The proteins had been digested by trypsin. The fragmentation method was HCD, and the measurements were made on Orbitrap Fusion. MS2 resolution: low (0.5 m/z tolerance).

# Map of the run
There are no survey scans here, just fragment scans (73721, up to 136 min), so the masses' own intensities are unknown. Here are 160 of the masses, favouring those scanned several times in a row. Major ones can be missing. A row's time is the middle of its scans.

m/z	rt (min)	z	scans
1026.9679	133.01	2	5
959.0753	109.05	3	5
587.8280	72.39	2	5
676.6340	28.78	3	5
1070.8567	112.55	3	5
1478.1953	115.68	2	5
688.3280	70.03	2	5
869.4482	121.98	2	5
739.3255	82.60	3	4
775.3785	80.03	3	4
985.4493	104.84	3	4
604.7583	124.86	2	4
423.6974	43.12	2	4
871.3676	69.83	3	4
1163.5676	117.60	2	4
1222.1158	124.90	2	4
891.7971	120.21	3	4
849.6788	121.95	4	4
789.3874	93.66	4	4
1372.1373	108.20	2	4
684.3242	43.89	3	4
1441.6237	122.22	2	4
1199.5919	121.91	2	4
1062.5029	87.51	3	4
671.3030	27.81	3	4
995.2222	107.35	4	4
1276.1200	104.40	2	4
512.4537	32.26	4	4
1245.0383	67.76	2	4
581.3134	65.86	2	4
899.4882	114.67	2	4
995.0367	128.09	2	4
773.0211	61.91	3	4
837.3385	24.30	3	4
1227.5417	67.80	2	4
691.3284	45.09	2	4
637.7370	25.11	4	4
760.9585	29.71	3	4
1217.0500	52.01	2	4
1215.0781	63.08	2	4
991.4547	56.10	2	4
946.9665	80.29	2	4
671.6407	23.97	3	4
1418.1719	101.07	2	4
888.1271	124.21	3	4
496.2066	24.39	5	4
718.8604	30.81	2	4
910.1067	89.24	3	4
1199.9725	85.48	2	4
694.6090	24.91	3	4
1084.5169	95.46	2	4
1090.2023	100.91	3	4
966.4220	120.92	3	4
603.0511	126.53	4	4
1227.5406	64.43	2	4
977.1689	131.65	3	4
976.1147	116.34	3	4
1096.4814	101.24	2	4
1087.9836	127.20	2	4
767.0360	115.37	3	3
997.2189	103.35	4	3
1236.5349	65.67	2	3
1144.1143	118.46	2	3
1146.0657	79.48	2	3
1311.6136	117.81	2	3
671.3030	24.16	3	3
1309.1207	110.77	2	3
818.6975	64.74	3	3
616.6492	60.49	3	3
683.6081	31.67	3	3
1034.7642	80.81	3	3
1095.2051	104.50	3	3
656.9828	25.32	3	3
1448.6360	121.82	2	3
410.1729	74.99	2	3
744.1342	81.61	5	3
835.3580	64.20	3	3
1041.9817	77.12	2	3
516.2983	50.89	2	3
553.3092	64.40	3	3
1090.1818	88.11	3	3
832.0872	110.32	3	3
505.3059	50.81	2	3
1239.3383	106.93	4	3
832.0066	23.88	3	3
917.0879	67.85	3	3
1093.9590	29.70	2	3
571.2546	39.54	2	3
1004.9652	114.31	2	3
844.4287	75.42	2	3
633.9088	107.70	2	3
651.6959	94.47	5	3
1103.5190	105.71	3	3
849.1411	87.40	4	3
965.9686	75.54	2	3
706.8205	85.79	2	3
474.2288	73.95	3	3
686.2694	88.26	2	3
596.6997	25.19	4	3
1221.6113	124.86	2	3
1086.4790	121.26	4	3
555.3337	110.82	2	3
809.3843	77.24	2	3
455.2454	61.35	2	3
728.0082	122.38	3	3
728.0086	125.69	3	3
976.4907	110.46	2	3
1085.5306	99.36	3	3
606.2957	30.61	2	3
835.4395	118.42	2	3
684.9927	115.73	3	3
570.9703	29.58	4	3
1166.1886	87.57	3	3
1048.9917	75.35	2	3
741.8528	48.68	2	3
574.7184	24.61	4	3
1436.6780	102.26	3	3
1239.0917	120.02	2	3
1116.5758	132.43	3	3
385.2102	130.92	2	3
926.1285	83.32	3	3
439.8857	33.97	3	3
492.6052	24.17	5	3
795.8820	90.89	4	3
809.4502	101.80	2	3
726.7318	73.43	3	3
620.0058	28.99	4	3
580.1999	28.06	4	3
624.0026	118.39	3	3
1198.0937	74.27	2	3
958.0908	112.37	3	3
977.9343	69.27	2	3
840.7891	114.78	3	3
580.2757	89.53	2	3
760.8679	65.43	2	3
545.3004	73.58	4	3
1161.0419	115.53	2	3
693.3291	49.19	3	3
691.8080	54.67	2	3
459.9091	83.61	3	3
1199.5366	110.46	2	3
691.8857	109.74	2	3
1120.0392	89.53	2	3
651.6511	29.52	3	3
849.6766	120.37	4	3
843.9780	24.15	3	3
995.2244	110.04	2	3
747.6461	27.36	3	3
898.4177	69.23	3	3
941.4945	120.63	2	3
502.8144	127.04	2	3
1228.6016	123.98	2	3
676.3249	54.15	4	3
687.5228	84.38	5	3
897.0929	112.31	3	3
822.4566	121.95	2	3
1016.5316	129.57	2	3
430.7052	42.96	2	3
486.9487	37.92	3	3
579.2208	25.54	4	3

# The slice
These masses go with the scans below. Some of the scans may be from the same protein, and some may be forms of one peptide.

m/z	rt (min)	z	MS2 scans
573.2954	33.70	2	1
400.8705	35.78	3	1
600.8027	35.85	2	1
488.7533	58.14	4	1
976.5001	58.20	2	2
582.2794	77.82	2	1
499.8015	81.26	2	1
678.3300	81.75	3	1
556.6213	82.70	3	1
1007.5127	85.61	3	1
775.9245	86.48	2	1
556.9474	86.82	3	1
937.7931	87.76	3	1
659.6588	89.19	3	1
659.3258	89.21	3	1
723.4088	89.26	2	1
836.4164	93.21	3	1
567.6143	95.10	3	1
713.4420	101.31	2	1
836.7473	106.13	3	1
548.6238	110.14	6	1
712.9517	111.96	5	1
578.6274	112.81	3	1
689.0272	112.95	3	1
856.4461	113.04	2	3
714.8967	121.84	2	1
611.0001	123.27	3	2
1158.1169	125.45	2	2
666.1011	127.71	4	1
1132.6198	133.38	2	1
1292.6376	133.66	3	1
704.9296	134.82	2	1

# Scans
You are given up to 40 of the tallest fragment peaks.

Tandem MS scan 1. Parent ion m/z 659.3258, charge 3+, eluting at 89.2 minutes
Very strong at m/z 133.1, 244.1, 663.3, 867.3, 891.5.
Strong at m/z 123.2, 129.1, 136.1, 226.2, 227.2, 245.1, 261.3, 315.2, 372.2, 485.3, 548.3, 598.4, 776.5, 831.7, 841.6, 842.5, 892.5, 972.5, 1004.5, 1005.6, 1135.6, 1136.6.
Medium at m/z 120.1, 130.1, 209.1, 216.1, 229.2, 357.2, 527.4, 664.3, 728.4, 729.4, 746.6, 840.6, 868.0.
Proposed peptide: DQAGIDKIMIDLDGTENK (prob. 0.99)
Ions assigned:
  261.3 y2 +NK
  548.3 y5 +GTE
  663.3 y6 +D
  776.5 y7 +L
  891.5 y8 +D
  1004.5 y9 +I
  1135.6 y10 +M
  746.6 y13^2+ +DKI
  831.7 y15^2+ +GI
  867.3 y16^2+ +A
  244.1 b2 +DQ
  315.2 b3 +A
  372.2 b4 +G
  485.3 b5 +I
  728.4 b7 +DK
  841.6 b8 +I
  972.5 b9 +M
  129.1 y1-18
  226.2 b2-18
  216.1 a2
  664.3 y6 iso1
  892.5 y8 iso1
  1005.6 y9 iso1
  1136.6 y10 iso1

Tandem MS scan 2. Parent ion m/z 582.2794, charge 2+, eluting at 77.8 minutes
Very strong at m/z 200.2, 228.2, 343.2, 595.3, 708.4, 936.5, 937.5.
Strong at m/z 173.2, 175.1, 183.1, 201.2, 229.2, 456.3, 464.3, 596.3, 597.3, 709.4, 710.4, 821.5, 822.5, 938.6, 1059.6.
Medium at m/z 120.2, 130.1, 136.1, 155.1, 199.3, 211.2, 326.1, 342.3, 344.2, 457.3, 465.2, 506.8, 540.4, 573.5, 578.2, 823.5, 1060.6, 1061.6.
Proposed peptide: NLDLIMGCER (prob. 0.90)
Ions assigned:
  175.1 y1 +R
  464.3 y4 +GCE
  595.3 y5 +M
  708.4 y6 +I
  821.5 y7 +L
  936.5 y8 +D
  228.2 b2 +NL
  343.2 b3 +D
  456.3 b4 +L
  578.2 y5-17
  211.2 b2-17
  326.1 b3-17
  200.2 a2
  573.5 precursor-18^2+
  457.3 b4 iso1
  465.2 y4 iso1
  596.3 y5 iso1
  709.4 y6 iso1
  822.5 y7 iso1

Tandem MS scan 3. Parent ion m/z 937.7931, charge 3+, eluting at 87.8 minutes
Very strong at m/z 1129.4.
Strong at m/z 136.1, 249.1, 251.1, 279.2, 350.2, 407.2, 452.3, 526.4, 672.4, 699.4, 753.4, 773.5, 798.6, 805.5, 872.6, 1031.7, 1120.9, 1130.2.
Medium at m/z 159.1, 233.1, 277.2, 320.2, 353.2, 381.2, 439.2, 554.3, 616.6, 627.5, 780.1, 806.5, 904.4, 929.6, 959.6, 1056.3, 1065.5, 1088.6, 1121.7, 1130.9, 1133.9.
Proposed peptide: DYAGFPVGGQFLVSENPDVVN(+0.98)HHLAK (prob. 0.45); or DYAGFPVGGQ(+0.98)FLVSENPDVVNHHLAK (prob. 0.10); or DYAGFPVGGQFLVSEN(+0.98)PDVVNHHLAK (prob. 0.10); or something unlisted (prob. 0.35)
Ions assigned under the best match:
  1031.7 y19^2+
  1129.4 y21^2+ +PV
  279.2 b2 +DY
  350.2 b3 +A
  407.2 b4 +G
  554.3 b5 +F
  251.1 a2
  136.1 imm Y

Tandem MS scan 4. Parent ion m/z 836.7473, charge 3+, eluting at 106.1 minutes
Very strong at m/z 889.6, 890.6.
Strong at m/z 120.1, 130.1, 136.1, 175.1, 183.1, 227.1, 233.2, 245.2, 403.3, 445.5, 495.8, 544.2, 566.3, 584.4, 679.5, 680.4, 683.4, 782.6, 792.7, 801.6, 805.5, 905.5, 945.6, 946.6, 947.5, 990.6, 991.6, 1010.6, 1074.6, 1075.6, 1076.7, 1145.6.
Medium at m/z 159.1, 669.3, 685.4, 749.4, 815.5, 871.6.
Proposed peptide: LFDAHVVYEAEN(+0.98)ETPLLYIDR (prob. 0.40); or something unlisted (prob. 0.60)
Ions assigned:
  175.1 y1 +R
  403.3 y3 +ID
  566.3 y4 +Y
  679.5 y5 +L
  792.7 y6 +L
  889.6 y7 +P
  445.5 y7^2+
  990.6 y8 +T
  495.8 y8^2+
  584.4 b5
  683.4 b6 +V
  945.6 b8 +VY
  1074.6 b9 +E
  1145.6 b10 +A
  871.6 y7-18
  801.6 b14-18^2+
  233.2 a2
  782.6 y13^2+ or b7
  120.1 imm F
  136.1 imm Y
  680.4 y5 iso1
  890.6 y7 iso1
  991.6 y8 iso1
  1075.6 b9 iso1

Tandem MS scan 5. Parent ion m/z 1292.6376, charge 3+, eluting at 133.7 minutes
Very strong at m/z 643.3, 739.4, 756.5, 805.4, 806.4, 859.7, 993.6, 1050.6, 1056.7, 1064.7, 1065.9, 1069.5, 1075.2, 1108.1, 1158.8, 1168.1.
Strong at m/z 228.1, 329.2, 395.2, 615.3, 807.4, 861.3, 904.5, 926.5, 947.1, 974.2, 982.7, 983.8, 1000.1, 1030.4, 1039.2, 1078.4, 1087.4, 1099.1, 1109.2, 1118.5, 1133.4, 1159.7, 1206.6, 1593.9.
Proposed peptide: unassigned

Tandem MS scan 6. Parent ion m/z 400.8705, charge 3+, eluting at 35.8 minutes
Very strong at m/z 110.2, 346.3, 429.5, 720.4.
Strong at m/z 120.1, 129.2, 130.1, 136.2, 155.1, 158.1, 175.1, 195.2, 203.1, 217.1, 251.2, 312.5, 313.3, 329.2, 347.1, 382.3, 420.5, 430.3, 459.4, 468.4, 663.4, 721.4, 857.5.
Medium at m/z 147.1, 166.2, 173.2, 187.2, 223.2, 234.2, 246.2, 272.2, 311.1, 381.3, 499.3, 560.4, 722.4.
Proposed peptide: VMLHGCTIGNR (prob. 0.90)
Ions assigned:
  175.1 y1 +R
  346.3 y3 +GN
  459.4 y4 +I
  560.4 y5 +T
  663.4 y6 +C
  720.4 y7 +G
  857.5 y8 +H
  429.5 y8^2+
  329.2 y3-17
  203.1 a2
  110.2 imm H
  721.4 y7 iso1

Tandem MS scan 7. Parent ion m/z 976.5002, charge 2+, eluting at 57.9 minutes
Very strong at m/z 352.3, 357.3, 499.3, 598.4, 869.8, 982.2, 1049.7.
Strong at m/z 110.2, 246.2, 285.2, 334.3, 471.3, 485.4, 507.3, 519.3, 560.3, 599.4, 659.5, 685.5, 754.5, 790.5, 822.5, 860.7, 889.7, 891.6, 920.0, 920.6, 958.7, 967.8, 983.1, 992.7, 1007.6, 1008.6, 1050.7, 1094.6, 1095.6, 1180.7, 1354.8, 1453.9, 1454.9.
Proposed peptide: ITHFVSSMGTTGTITGVSR (prob. 0.99)
Ions assigned:
  519.3 y5
  790.5 y8 +GTI
  891.6 y9 +T
  992.7 y10 +T
  1049.7 y11 +G
  1180.7 y12 +M
  1354.8 y14 +SS
  1453.9 y15 +V
  869.8 y17^2+ +HF
  920.0 y18^2+ +T
  352.3 b3 +ITH
  499.3 b4 +F
  598.4 b5 +V
  685.5 b6 +S
  889.7 b18^2+
  860.7 y17-18^2+
  334.3 b3-18
  754.5 b7-18
  471.3 a4
  967.8 precursor-18^2+
  110.2 imm H
  599.4 b5 iso1
  1050.7 y11 iso1
  1454.9 y15 iso1

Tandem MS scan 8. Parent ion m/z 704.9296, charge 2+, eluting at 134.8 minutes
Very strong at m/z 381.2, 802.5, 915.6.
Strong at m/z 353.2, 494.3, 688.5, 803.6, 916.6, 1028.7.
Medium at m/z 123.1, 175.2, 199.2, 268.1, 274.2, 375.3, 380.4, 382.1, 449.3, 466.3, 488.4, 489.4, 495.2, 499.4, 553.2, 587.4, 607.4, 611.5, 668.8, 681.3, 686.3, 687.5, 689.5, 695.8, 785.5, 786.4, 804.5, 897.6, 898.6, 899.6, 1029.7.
Proposed peptide: (-17.03)-QGVLLLNTVLTVR (prob. 0.99)
Ions assigned:
  175.2 y1 +R
  274.2 y2 +V
  375.3 y3 +T
  488.4 y4 +L
  587.4 y5 +V
  688.5 y6 +T
  802.5 y7 +N
  915.6 y8 +L
  1028.7 y9 +L
  268.1 b3 +(-17.03)-QGV
  381.2 b4 +L
  494.3 b5 +L
  607.4 b6 +L
  785.5 y7-17
  897.6 y8-18
  898.6 y8-17
  449.3 y8-18^2+
  353.2 a4
  466.3 a5
  382.1 b4 iso1
  489.4 y4 iso1
  495.2 b5 iso1
  689.5 y6 iso1
  786.4 y7-17 iso1
  803.6 y7 iso1
  899.6 y8-17 iso1
  916.6 y8 iso1
  1029.7 y9 iso1

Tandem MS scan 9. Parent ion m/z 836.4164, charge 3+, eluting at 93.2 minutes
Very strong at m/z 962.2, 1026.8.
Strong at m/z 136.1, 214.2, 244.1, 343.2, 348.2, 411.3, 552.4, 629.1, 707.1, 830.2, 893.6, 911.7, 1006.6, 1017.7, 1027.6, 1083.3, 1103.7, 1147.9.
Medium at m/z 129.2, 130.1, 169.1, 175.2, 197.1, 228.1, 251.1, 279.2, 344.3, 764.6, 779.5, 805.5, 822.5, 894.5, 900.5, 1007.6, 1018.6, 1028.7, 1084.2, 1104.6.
Proposed peptide: VNEIETYMDGVHLICTTAKVDR (prob. 0.90)
Ions assigned:
  175.2 y1 +R
  893.6 y8
  1006.6 y9 +I
  629.1 y11^2+ +HL
  707.1 y13^2+ +GV
  764.6 y14^2+ +D
  830.2 y15^2+ +M
  911.7 y16^2+ +Y
  962.2 y17^2+ +T
  1026.8 y18^2+ +E
  1083.3 y19^2+ +I
  1147.9 y20^2+ +E
  214.2 b2 +VN
  343.2 b3 +E
  1017.7 y18-18^2+
  197.1 b2-17
  136.1 imm Y
  894.5 y8 iso1
  1007.6 y9 iso1

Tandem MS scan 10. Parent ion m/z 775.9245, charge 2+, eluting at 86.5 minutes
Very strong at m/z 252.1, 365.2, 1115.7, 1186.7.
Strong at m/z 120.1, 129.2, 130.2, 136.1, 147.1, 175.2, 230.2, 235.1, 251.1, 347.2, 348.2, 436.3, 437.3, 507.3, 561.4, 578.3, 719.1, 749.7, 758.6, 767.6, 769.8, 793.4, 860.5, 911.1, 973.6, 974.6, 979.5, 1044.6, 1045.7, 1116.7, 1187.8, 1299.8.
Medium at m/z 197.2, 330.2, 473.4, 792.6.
Proposed peptide: NHLAAAICNELLLR (prob. 0.90)
Ions assigned:
  175.2 y1 +R
  860.5 y7
  973.6 y8 +I
  1044.6 y9 +A
  1115.7 y10 +A
  1186.7 y11 +A
  1299.8 y12 +L
  719.1 y13^2+ +H
  252.1 b2 +NH
  365.2 b3 +L
  436.3 b4 +A
  507.3 b5 +A
  578.3 b6 +A
  235.1 b2-17
  347.2 b3-18
  561.4 b6-17
  974.6 y8 iso1
  1045.7 y9 iso1
  1116.7 y10 iso1
  1187.8 y11 iso1

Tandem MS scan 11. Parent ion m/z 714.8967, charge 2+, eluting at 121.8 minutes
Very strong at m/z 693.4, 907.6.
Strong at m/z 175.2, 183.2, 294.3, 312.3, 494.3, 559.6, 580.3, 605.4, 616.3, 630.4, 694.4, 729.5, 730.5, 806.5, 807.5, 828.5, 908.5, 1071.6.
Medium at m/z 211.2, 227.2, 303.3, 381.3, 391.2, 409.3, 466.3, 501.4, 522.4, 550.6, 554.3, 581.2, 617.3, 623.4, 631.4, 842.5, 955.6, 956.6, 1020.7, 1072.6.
Proposed peptide: (-17.03)-QLSPITLLNYQR (prob. 0.99)
Ions assigned:
  175.2 y1 +R
  303.3 y2 +Q
  466.3 y3 +Y
  580.3 y4 +N
  693.4 y5 +L
  806.5 y6 +L
  907.6 y7 +T
  1020.7 y8 +I
  559.6 y9^2+ +P
  312.3 b3 +(-17.03)-QLS
  409.3 b4 +P
  522.4 b5 +I
  623.4 b6 +T
  294.3 b3-18
  391.2 b4-18
  605.4 b6-18
  381.3 a4
  494.3 a5
  581.2 y4 iso1
  694.4 y5 iso1
  807.5 y6 iso1
  908.5 y7 iso1

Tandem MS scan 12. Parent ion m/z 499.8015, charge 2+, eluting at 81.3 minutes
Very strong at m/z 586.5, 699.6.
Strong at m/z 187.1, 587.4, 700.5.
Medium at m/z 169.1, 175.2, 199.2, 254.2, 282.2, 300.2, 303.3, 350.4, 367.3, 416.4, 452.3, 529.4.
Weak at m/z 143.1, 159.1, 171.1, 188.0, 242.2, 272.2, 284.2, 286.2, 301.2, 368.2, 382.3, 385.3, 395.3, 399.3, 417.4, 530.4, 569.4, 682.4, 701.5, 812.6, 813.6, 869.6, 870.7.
Proposed peptide: EGIIGLLQR (prob. 0.99)
Ions assigned:
  175.2 y1 +R
  303.3 y2 +Q
  416.4 y3 +L
  529.4 y4 +L
  586.5 y5 +G
  699.6 y6 +I
  350.4 y6^2+
  812.6 y7 +I
  869.6 y8 +G
  187.1 b2 +EG
  300.2 b3 +I
  286.2 y2-17
  399.3 y3-17
  569.4 y5-17
  169.1 b2-18
  282.2 b3-18
  395.3 b4-18
  452.3 b5-18
  272.2 a3
  417.4 y3 iso1
  530.4 y4 iso1
  587.4 y5 iso1
  700.5 y6 iso1
  870.7 y8 iso1

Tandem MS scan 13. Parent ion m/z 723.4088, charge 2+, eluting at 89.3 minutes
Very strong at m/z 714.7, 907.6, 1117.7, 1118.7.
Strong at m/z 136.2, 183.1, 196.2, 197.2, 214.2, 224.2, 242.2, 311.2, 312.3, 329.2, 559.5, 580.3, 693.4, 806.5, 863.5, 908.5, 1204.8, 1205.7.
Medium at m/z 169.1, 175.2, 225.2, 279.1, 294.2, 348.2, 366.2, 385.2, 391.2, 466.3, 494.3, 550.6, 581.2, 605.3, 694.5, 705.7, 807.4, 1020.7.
Relative to scan 11, this peptide measures about 17.02 Da heavier. The peaks in common include scan 11's y1, y3, y4, y5, y6, y7, y8 and y9^2+. Shifted by that mass: that scan's b3 to 329.2.
Proposed peptide: QLSPITLLNYQR (prob. 0.99)
Ions assigned:
  175.2 y1 +R
  466.3 y3 +YQ
  580.3 y4 +N
  693.4 y5 +L
  806.5 y6 +L
  907.6 y7 +T
  1020.7 y8 +I
  1117.7 y9 +P
  559.5 y9^2+
  1204.8 y10 +S
  242.2 b2 +QL
  329.2 b3 +S
  550.6 y9-18^2+
  224.2 b2-18
  311.2 b3-18
  214.2 a2
  714.7 precursor-18^2+
  136.2 imm Y
  581.2 y4 iso1
  694.5 y5 iso1
  807.4 y6 iso1
  908.5 y7 iso1
  1118.7 y9 iso1
  1205.7 y10 iso1

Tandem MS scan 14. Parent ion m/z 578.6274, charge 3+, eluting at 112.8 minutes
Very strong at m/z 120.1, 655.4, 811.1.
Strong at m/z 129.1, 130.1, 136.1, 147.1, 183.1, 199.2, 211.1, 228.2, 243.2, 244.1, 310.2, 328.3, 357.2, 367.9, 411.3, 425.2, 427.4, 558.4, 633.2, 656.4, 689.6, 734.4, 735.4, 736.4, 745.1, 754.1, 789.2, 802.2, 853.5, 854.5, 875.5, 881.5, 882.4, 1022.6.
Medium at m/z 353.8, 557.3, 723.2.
Proposed peptide: LNELLEFPTPFTYK + a sodium ion in place of a proton (+21.982 Da) (site open) (prob. 0.90)
Ions assigned:
  147.1 y1 +K
  310.2 y2 +Y
  411.3 y3 +T
  558.4 y4 +F
  655.4 y5 +P
  328.3 y5^2+
  853.5 y7 +PT
  427.4 y7^2+
  633.2 y10^2+ +LE(+21.98)F
  689.6 y11^2+ +L
  754.1 y12^2+ +E
  811.1 y13^2+ +N
  228.2 b2 +LN
  357.2 b3 +E
  734.4 b6 +LLE(+21.98)
  367.9 b6^2+
  881.5 b7 +F
  129.1 y1-18
  130.1 y1-17
  745.1 y12-18^2+
  211.1 b2-17
  120.1 imm F
  136.1 imm Y
  656.4 y5 iso1
  735.4 b6 iso1
  854.5 y7 iso1
  882.4 b7 iso1

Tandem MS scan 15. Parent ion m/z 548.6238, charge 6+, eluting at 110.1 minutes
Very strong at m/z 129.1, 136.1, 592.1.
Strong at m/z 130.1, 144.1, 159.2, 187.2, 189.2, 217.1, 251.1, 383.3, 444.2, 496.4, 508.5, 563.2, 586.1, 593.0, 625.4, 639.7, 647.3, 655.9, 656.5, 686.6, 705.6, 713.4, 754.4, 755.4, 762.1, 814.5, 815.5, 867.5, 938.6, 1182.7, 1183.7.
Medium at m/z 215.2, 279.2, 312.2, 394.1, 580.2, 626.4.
Proposed peptide: DTLTDKIAGLDVGADDYLVKPFALEELHAR isolated at M+1 (prob. 0.90)
Ions assigned:
  383.3 y3 +HAR
  496.4 y4 +L
  625.4 y5 +E
  754.4 y6 +E
  867.5 y7 +L
  938.6 y8 +A
  1182.7 y10 +PF
  592.1 y10^2+
  655.9 y11^2+ +K
  705.6 y12^2+ +V
  762.1 y13^2+ +L
  639.7 y16^3+ +DDY
  217.1 b2 +DT
  312.2 b3-18
  189.2 a2
  136.1 imm Y
  626.4 y5 iso1
  755.4 y6 iso1
  1183.7 y10 iso1

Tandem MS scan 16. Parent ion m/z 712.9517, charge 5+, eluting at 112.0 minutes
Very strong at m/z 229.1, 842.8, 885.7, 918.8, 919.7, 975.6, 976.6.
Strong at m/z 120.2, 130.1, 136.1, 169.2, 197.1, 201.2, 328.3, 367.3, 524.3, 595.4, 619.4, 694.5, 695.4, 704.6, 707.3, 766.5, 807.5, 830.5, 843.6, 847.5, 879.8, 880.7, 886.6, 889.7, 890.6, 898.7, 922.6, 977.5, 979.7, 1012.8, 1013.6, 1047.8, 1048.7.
Proposed peptide: VEVPVLGIVENMSVHICSNCGHHEPIFGTGGAEK isolated at M+1 (prob. 0.80); or VEVPVLGIVENMSVHICSN[+0.9840]CGHHEPIFGTGGAEK (prob. 0.05); or something unlisted (prob. 0.15)
Ions assigned under the best match:
  619.4 y7
  766.5 y8 +F
  976.6 y10 +PI
  922.6 y18^2+
  1047.8 y20^2+ +HI
  842.8 y24^3+
  885.7 y25^3+ +E
  918.8 y26^3+ +V
  229.1 b2 +VE
  328.3 b3 +V
  524.3 b5 +PV
  694.5 b7 +LG
  807.5 b8 +I
  130.1 y1-17
  201.2 a2
  120.2 imm F
  977.5 y10 iso1

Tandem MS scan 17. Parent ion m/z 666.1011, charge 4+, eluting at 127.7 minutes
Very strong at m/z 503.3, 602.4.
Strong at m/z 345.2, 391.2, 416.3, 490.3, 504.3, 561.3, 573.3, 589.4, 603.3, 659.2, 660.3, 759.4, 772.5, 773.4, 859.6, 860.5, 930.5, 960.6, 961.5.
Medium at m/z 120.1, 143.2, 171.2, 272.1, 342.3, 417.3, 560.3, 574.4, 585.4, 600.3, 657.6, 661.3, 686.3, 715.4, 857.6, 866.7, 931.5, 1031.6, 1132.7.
Proposed peptide: VGDFAVAVGNPFGLGQTATSGIVSALGR (prob. 0.90)
Ions assigned:
  345.2 y3 +LGR
  416.3 y4 +A
  503.3 y5 +S
  602.4 y6 +V
  715.4 y7 +I
  772.5 y8 +G
  859.6 y9 +S
  960.6 y10 +T
  1031.6 y11 +A
  1132.7 y12 +T
  659.2 y14^2+ +GQ
  866.7 y18^2+
  272.1 b3 +VGD
  490.3 b5 +FA
  589.4 b6 +V
  660.3 b7 +A
  759.4 b8 +V
  930.5 b10 +GN
  585.4 y6-17
  857.6 y18-18^2+
  120.1 imm F
  417.3 y4 iso1
  504.3 y5 iso1
  603.3 y6 iso1
  661.3 b7 iso1
  773.4 y8 iso1
  860.5 y9 iso1
  931.5 b10 iso1
  961.5 y10 iso1

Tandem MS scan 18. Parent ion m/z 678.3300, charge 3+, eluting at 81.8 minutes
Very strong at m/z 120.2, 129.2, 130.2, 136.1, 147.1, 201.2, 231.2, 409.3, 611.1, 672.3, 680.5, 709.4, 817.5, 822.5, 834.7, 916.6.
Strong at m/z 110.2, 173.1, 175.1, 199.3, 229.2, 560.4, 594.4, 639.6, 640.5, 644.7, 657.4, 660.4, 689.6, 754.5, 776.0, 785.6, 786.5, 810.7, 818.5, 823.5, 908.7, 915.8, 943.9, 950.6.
Proposed peptide: TTGEHEVSFQVHSEVFAK isolated at M+1 (prob. 0.75); or TTGEHEVSFQ(+0.98)VHSEVFAK (prob. 0.10)
Ions assigned under the best match:
  147.1 y1 +K
  680.5 y6
  817.5 y7 +H
  916.6 y8 +V
  689.6 y12^2+
  822.5 y14^2+ +HE
  915.8 y16^2+ +GE
  611.1 y16^3+
  644.7 y17^3+ +T
  834.7 b15^2+
  129.2 y1-18
  175.1 a2
  672.3 precursor-18^3+
  110.2 imm H
  120.2 imm F
  818.5 y7 iso1

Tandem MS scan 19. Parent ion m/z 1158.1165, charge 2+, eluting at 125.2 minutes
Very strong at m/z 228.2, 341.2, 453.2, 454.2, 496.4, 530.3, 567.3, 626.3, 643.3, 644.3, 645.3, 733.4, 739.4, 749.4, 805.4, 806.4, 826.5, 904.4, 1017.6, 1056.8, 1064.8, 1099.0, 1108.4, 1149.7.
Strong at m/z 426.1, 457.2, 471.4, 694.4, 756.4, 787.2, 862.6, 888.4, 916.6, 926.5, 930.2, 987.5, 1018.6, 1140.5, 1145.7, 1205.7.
Proposed peptide: QQTILQMVIDQGQVSVTDLAK (prob. 0.60); or something unlisted (prob. 0.40)
Ions assigned:
  733.4 y7
  1017.6 y10 +GQV
  1145.7 y11 +Q
  471.4 b4
  341.2 b3-17
  453.2 b4-18
  454.2 b4-17
  567.3 b5-17
  694.4 b6-18
  1018.6 y10 iso1

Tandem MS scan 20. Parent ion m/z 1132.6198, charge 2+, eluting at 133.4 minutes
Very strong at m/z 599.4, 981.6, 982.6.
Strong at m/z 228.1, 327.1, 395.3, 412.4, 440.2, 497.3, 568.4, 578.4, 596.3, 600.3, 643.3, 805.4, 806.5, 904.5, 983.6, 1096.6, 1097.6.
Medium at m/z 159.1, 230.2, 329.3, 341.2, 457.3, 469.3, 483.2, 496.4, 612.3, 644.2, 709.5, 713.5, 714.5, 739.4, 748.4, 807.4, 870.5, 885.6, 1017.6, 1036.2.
Proposed peptide: LGLGVGVIASMAVDPVADPDLVR (prob. 0.90)
Ions assigned:
  599.4 y5
  981.6 y9
  1096.6 y10 +D
  341.2 b4
  440.2 b5 +V
  497.3 b6 +G
  596.3 b7 +V
  709.5 b8 +I
  578.4 b7-18
  412.4 a5
  469.3 a6
  568.4 a7
  600.3 y5 iso1
  982.6 y9 iso1
  1097.6 y10 iso1

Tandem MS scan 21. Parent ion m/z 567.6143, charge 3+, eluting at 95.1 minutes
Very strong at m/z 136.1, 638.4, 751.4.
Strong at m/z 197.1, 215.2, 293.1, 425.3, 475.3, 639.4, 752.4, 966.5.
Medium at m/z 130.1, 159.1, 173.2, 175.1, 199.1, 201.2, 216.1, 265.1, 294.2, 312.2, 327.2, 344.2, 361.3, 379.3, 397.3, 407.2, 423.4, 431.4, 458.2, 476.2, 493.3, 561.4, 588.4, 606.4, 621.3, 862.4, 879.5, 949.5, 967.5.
Proposed peptide: ELSLYESQLYNWR (prob. 0.99)
Ions assigned:
  175.1 y1 +R
  361.3 y2 +W
  475.3 y3 +N
  638.4 y4 +Y
  751.4 y5 +L
  879.5 y6 +Q
  966.5 y7 +S
  606.4 b5
  344.2 y2-17
  458.2 y3-17
  862.4 y6-17
  431.4 y6-18^2+
  949.5 y7-17
  312.2 b3-18
  425.3 b4-18
  588.4 b5-18
  215.2 a2
  621.3 y4-17 or y9-17^2+
  136.1 imm Y
  159.1 imm W
  476.2 y3 iso1
  639.4 y4 iso1
  752.4 y5 iso1
  967.5 y7 iso1

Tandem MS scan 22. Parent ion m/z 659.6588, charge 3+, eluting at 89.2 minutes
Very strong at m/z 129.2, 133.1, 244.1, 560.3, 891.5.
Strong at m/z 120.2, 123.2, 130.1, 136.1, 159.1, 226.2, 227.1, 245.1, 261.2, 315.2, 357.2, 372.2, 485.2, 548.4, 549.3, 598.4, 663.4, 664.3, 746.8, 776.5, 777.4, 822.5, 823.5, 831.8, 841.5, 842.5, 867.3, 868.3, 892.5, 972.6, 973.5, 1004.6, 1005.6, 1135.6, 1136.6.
Proposed peptide: DQAGIDKIMIDLDGTENK isolated at M+1 (prob. 0.90)
Ions assigned:
  261.2 y2 +NK
  548.4 y5 +GTE
  663.4 y6 +D
  776.5 y7 +L
  891.5 y8 +D
  1004.6 y9 +I
  1135.6 y10 +M
  746.8 y13^2+ +DKI
  831.8 y15^2+ +GI
  867.3 y16^2+ +A
  244.1 b2 +DQ
  315.2 b3 +A
  372.2 b4 +G
  485.2 b5 +I
  841.5 b8 +DKI
  972.6 b9 +M
  129.2 y1-18
  822.5 y15-18^2+
  226.2 b2-18
  227.1 b2-17
  823.5 b8-18
  664.3 y6 iso1
  777.4 y7 iso1
  892.5 y8 iso1
  1136.6 y10 iso1

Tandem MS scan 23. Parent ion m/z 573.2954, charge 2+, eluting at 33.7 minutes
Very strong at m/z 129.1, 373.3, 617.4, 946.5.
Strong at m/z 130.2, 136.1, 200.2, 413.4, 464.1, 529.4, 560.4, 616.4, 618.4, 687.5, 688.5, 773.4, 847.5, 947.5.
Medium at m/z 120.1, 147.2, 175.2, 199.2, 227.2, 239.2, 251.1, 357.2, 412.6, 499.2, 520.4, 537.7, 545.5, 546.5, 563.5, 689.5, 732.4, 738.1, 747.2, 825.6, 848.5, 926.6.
Proposed peptide: AKVDDPFPEK (prob. 0.99)
Ions assigned:
  147.2 y1 +K
  373.3 y3 +PE
  520.4 y4 +F
  617.4 y5 +P
  732.4 y6 +D
  847.5 y7 +D
  946.5 y8 +V
  200.2 b2 +AK
  529.4 b5 +VDD
  773.4 b7 +PF
  129.1 y1-18
  120.1 imm F
  618.4 y5 iso1
  848.5 y7 iso1
  947.5 y8 iso1

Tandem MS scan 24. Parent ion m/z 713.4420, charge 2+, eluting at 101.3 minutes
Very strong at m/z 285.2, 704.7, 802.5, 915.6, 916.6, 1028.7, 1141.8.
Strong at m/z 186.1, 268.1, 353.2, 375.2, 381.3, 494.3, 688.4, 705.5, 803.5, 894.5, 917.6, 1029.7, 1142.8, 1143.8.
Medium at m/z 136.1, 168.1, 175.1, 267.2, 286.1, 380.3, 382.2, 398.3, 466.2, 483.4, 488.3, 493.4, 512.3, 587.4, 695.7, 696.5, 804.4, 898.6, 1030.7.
Against scan 8, the neutral mass is about 17.02 Da heavier. Recurring here: that scan's y1, y3, y4, y5, y6, y7, y8 and y9. Moved by the same mass: that scan's b3 to 285.2, b4 to 398.3.
Proposed peptide: QGVLLLNTVLTVR (prob. 0.99)
Ions assigned:
  175.1 y1 +R
  375.2 y3 +TV
  488.3 y4 +L
  587.4 y5 +V
  688.4 y6 +T
  802.5 y7 +N
  915.6 y8 +L
  1028.7 y9 +L
  1141.8 y10 +L
  186.1 b2 +QG
  285.2 b3 +V
  398.3 b4 +L
  898.6 y8-17
  168.1 b2-18
  267.2 b3-18
  268.1 b3-17
  380.3 b4-18
  381.3 b4-17
  493.4 b5-18
  494.3 b5-17
  483.4 a5
  704.7 precursor-18^2+
  803.5 y7 iso1
  916.6 y8 iso1
  1029.7 y9 iso1
  1142.8 y10 iso1

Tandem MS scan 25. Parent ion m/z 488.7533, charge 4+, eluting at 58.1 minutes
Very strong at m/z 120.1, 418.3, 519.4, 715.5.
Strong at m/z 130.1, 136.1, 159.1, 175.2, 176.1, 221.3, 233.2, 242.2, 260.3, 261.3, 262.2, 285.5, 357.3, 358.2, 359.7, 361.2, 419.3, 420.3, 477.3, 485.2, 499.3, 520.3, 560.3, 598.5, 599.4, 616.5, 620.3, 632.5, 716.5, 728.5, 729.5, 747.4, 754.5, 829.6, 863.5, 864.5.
Same neutral mass as scan 7, at another charge and at about the same time. Recurring here: scan 7's b4, b5 and y5.
Proposed peptide: ITHFVSSMGTTGTITGVSR (prob. 0.99)
Ions assigned:
  175.2 y1 +R
  262.2 y2 +S
  361.2 y3 +V
  418.3 y4 +G
  519.4 y5 +T
  260.3 y5^2+
  632.5 y6 +I
  499.3 b4
  598.5 b5 +V
  715.5 y7-18
  754.5 b7-18
  120.1 imm F
  419.3 y4 iso1
  520.3 y5 iso1
  716.5 y7-18 iso1

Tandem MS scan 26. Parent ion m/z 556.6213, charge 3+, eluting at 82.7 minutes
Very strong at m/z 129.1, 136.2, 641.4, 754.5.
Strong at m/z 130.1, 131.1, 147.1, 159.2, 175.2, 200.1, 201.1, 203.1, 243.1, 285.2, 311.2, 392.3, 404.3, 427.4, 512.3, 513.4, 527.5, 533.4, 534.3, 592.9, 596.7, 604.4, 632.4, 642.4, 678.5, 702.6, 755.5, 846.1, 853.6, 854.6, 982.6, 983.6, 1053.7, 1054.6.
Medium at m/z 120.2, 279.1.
Proposed peptide: GAANGLMAEVLESHIR (prob. 0.99)
Ions assigned:
  175.2 y1 +R
  512.3 y4 +SHI
  641.4 y5 +E
  754.5 y6 +L
  853.6 y7 +V
  982.6 y8 +E
  1053.7 y9 +A
  527.5 y9^2+
  592.9 y10^2+ +M
  129.1 b2 +GA
  200.1 b3 +A
  427.4 y7^2+ or y11-18^3+
  642.4 y5 iso1
  854.6 y7 iso1
  983.6 y8 iso1
  1054.6 y9 iso1

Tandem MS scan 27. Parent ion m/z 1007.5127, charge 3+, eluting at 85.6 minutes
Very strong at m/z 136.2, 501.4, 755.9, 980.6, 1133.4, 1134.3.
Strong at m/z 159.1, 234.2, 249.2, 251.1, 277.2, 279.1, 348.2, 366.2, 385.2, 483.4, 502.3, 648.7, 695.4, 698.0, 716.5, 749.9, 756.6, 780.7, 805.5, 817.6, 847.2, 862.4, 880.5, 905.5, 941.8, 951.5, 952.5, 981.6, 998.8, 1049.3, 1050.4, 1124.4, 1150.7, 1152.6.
Proposed peptide: YIVEVVN(+0.98)HNLNVSSTAEGLYTSQPGISK (prob. 0.25); or YIVEVVNHNLN(+0.98)VSSTAEGLYTSQPGISK (prob. 0.20); or YIVEVVNHN(+0.98)LNVSSTAEGLYTSQPGISK (prob. 0.20); or YIVEVVNHNLNVSSTAEGLYTSQPGISK isolated at M+1 (prob. 0.15); or something unlisted (prob. 0.20)
Ions assigned under the best match:
  234.2 y2 +SK
  501.4 y5 +PGI
  716.5 y7 +SQ
  817.6 y8 +T
  980.6 y9 +Y
  1150.7 y11 +GL
  277.2 b2 +YI
  483.4 y5-18
  249.2 a2
  348.2 a3
  136.2 imm Y
  502.3 y5 iso1
  981.6 y9 iso1

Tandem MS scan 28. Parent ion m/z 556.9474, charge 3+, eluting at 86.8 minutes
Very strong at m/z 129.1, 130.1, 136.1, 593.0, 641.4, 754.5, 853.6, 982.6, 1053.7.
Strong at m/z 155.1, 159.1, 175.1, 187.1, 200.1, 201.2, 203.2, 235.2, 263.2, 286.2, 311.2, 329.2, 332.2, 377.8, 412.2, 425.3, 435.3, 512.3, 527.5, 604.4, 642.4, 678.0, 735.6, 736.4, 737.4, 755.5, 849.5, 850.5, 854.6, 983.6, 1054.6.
Compared with scan 26, this peptide measures about 0.98 Da heavier. Recurring here: scan 26's y4, y5, y6, y7, y8, y9, y9^2+ and y10^2+.
Proposed peptide: GAAN(+0.98)GLMAEVLESHIR (prob. 0.90)
Ions assigned:
  175.1 y1 +R
  425.3 y3 +HI
  512.3 y4 +S
  641.4 y5 +E
  754.5 y6 +L
  377.8 y6^2+
  853.6 y7 +V
  982.6 y8 +E
  1053.7 y9 +A
  527.5 y9^2+
  593.0 y10^2+ +M
  678.0 y12^2+ +GL
  735.6 y13^2+ +N(+0.98)
  129.1 b2 +GA
  200.1 b3 +A
  642.4 y5 iso1
  755.5 y6 iso1
  854.6 y7 iso1
  983.6 y8 iso1
  1054.6 y9 iso1

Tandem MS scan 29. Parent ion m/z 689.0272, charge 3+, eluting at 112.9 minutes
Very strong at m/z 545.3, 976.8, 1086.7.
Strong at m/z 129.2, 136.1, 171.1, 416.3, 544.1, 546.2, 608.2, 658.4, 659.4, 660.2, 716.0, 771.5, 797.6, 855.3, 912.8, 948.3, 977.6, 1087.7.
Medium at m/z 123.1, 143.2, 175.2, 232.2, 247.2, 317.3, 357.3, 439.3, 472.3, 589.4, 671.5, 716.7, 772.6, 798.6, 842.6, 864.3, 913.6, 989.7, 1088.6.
Proposed peptide: LGADDYLCKPFALIEVAAR (prob. 0.90)
Ions assigned:
  175.2 y1 +R
  317.3 y3 +AA
  416.3 y4 +V
  545.3 y5 +E
  658.4 y6 +I
  771.5 y7 +L
  842.6 y8 +A
  989.7 y9 +F
  1086.7 y10 +P
  544.1 y10^2+
  608.2 y11^2+ +K
  716.0 y13^2+ +LC
  797.6 y14^2+ +Y
  855.3 y15^2+ +D
  912.8 y16^2+ +D
  948.3 y17^2+ +A
  976.8 y18^2+ +G
  171.1 b2 +LG
  357.3 b4 +AD
  472.3 b5 +D
  143.2 a2
  136.1 imm Y
  546.2 y5 iso1
  772.6 y7 iso1
  1087.7 y10 iso1

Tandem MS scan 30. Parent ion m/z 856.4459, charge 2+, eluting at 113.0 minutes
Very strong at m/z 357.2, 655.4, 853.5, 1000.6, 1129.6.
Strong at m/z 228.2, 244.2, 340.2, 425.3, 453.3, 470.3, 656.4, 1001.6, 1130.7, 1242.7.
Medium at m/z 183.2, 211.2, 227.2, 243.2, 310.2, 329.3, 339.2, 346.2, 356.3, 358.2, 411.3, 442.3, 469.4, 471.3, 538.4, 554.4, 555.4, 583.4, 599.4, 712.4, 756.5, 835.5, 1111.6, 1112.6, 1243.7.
Against scan 14, the neutral mass is about 21.98 Da lighter. Shared peaks include scan 14's b2, b3, y2, y3, y5 and y7. Moved by the same mass: scan 14's b6 to 712.4.
Proposed peptide: LNELLEFPTPFTYK (prob. 0.99)
Ions assigned:
  310.2 y2 +YK
  411.3 y3 +T
  655.4 y5 +PF
  756.5 y6 +T
  853.5 y7 +P
  1000.6 y8 +F
  1129.6 y9 +E
  1242.7 y10 +L
  228.2 b2 +LN
  357.2 b3 +E
  470.3 b4 +L
  583.4 b5 +L
  712.4 b6 +E
  835.5 y7-18
  1111.6 y9-18
  211.2 b2-17
  339.2 b3-18
  340.2 b3-17
  453.3 b4-17
  329.3 a3
  442.3 a4
  555.4 a5
  358.2 b3 iso1
  471.3 b4 iso1
  656.4 y5 iso1
  1001.6 y8 iso1
  1130.7 y9 iso1
  1243.7 y10 iso1

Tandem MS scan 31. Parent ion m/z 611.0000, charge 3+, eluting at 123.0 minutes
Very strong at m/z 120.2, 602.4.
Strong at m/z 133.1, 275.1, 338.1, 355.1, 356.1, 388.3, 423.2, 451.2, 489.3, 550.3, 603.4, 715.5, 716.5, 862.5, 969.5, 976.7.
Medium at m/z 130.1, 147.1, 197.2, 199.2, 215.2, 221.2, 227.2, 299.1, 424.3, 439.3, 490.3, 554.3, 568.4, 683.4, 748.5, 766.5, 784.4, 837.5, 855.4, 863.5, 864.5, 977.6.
Proposed peptide: EPEIVDTANFLITLGAK (prob. 0.99)
Ions assigned:
  147.1 y1 +K
  275.1 y3 +GA
  388.3 y4 +L
  489.3 y5 +T
  602.4 y6 +I
  715.5 y7 +L
  862.5 y8 +F
  976.7 y9 +N
  227.2 b2 +EP
  568.4 b5 +EIV
  683.4 b6 +D
  784.4 b7 +T
  855.4 b8 +A
  969.5 b9 +N
  130.1 y1-17
  338.1 b3-18
  451.2 b4-18
  766.5 b7-18
  837.5 b8-18
  199.2 a2
  120.2 imm F
  490.3 y5 iso1
  603.4 y6 iso1
  716.5 y7 iso1
  863.5 y8 iso1
  977.6 y9 iso1

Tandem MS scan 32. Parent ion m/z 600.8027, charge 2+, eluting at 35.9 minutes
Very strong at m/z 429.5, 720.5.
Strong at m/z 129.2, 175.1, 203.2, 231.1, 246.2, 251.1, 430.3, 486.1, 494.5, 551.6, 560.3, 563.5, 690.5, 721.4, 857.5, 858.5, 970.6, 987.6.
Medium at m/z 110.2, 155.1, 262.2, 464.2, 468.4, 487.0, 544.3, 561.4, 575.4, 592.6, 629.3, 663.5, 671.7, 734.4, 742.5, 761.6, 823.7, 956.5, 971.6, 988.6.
The same neutral mass as scan 6, at another charge and at about the same time. Shared peaks include that scan's y1, y5, y7, y8 and y8^2+.
Proposed peptide: VMLHGCTIGNR (prob. 0.90)
Ions assigned:
  175.1 y1 +R
  560.3 y5
  720.5 y7 +GC
  857.5 y8 +H
  429.5 y8^2+
  970.6 y9 +L
  486.1 y9^2+
  551.6 y10^2+ +M
  231.1 b2 +VM
  742.5 b7
  203.2 a2
  110.2 imm H
  858.5 y8 iso1
  971.6 y9 iso1

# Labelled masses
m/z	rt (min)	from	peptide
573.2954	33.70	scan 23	AKVDDPFPEK
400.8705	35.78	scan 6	VMLHGCTIGNR
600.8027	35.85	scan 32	VMLHGCTIGNR
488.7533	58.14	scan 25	ITHFVSSMGTTGTITGVSR
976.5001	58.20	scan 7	ITHFVSSMGTTGTITGVSR
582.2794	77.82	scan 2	NLDLIMGCER
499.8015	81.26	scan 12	EGIIGLLQR
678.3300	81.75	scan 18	TTGEHEVSFQVHSEVFAK isolated at M+1 (uncertain)
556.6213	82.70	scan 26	GAANGLMAEVLESHIR
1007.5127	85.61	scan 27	YIVEVVN(+0.98)HNLNVSSTAEGLYTSQPGISK (modification uncertain)
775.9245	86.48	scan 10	NHLAAAICNELLLR
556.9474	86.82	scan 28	GAAN(+0.98)GLMAEVLESHIR
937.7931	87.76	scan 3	DYAGFPVGGQFLVSENPDVVN(+0.98)HHLAK (only a guess)
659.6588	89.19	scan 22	DQAGIDKIMIDLDGTENK isolated at M+1
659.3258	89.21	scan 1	DQAGIDKIMIDLDGTENK
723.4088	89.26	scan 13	QLSPITLLNYQR
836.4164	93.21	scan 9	VNEIETYMDGVHLICTTAKVDR
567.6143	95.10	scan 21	ELSLYESQLYNWR
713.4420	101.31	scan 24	QGVLLLNTVLTVR
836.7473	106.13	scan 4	LFDAHVVYEAEN(+0.98)ETPLLYIDR (only a guess)
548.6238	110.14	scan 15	DTLTDKIAGLDVGADDYLVKPFALEELHAR isolated at M+1
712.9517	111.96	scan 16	VEVPVLGIVENMSVHICSNCGHHEPIFGTGGAEK isolated at M+1 (uncertain)
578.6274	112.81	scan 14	LNELLEFPTPFTYK with a sodium ion in place of a proton (+21.982 Da) (unlocalised)
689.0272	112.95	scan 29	LGADDYLCKPFALIEVAAR
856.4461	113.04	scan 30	LNELLEFPTPFTYK
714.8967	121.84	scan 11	(-17.03)-QLSPITLLNYQR
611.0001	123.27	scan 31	EPEIVDTANFLITLGAK
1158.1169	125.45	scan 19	QQTILQMVIDQGQVSVTDLAK (uncertain)
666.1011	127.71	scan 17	VGDFAVAVGNPFGLGQTATSGIVSALGR
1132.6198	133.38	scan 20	LGLGVGVIASMAVDPVADPDLVR
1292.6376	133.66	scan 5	unknown
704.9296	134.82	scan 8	(-17.03)-QGVLLLNTVLTVR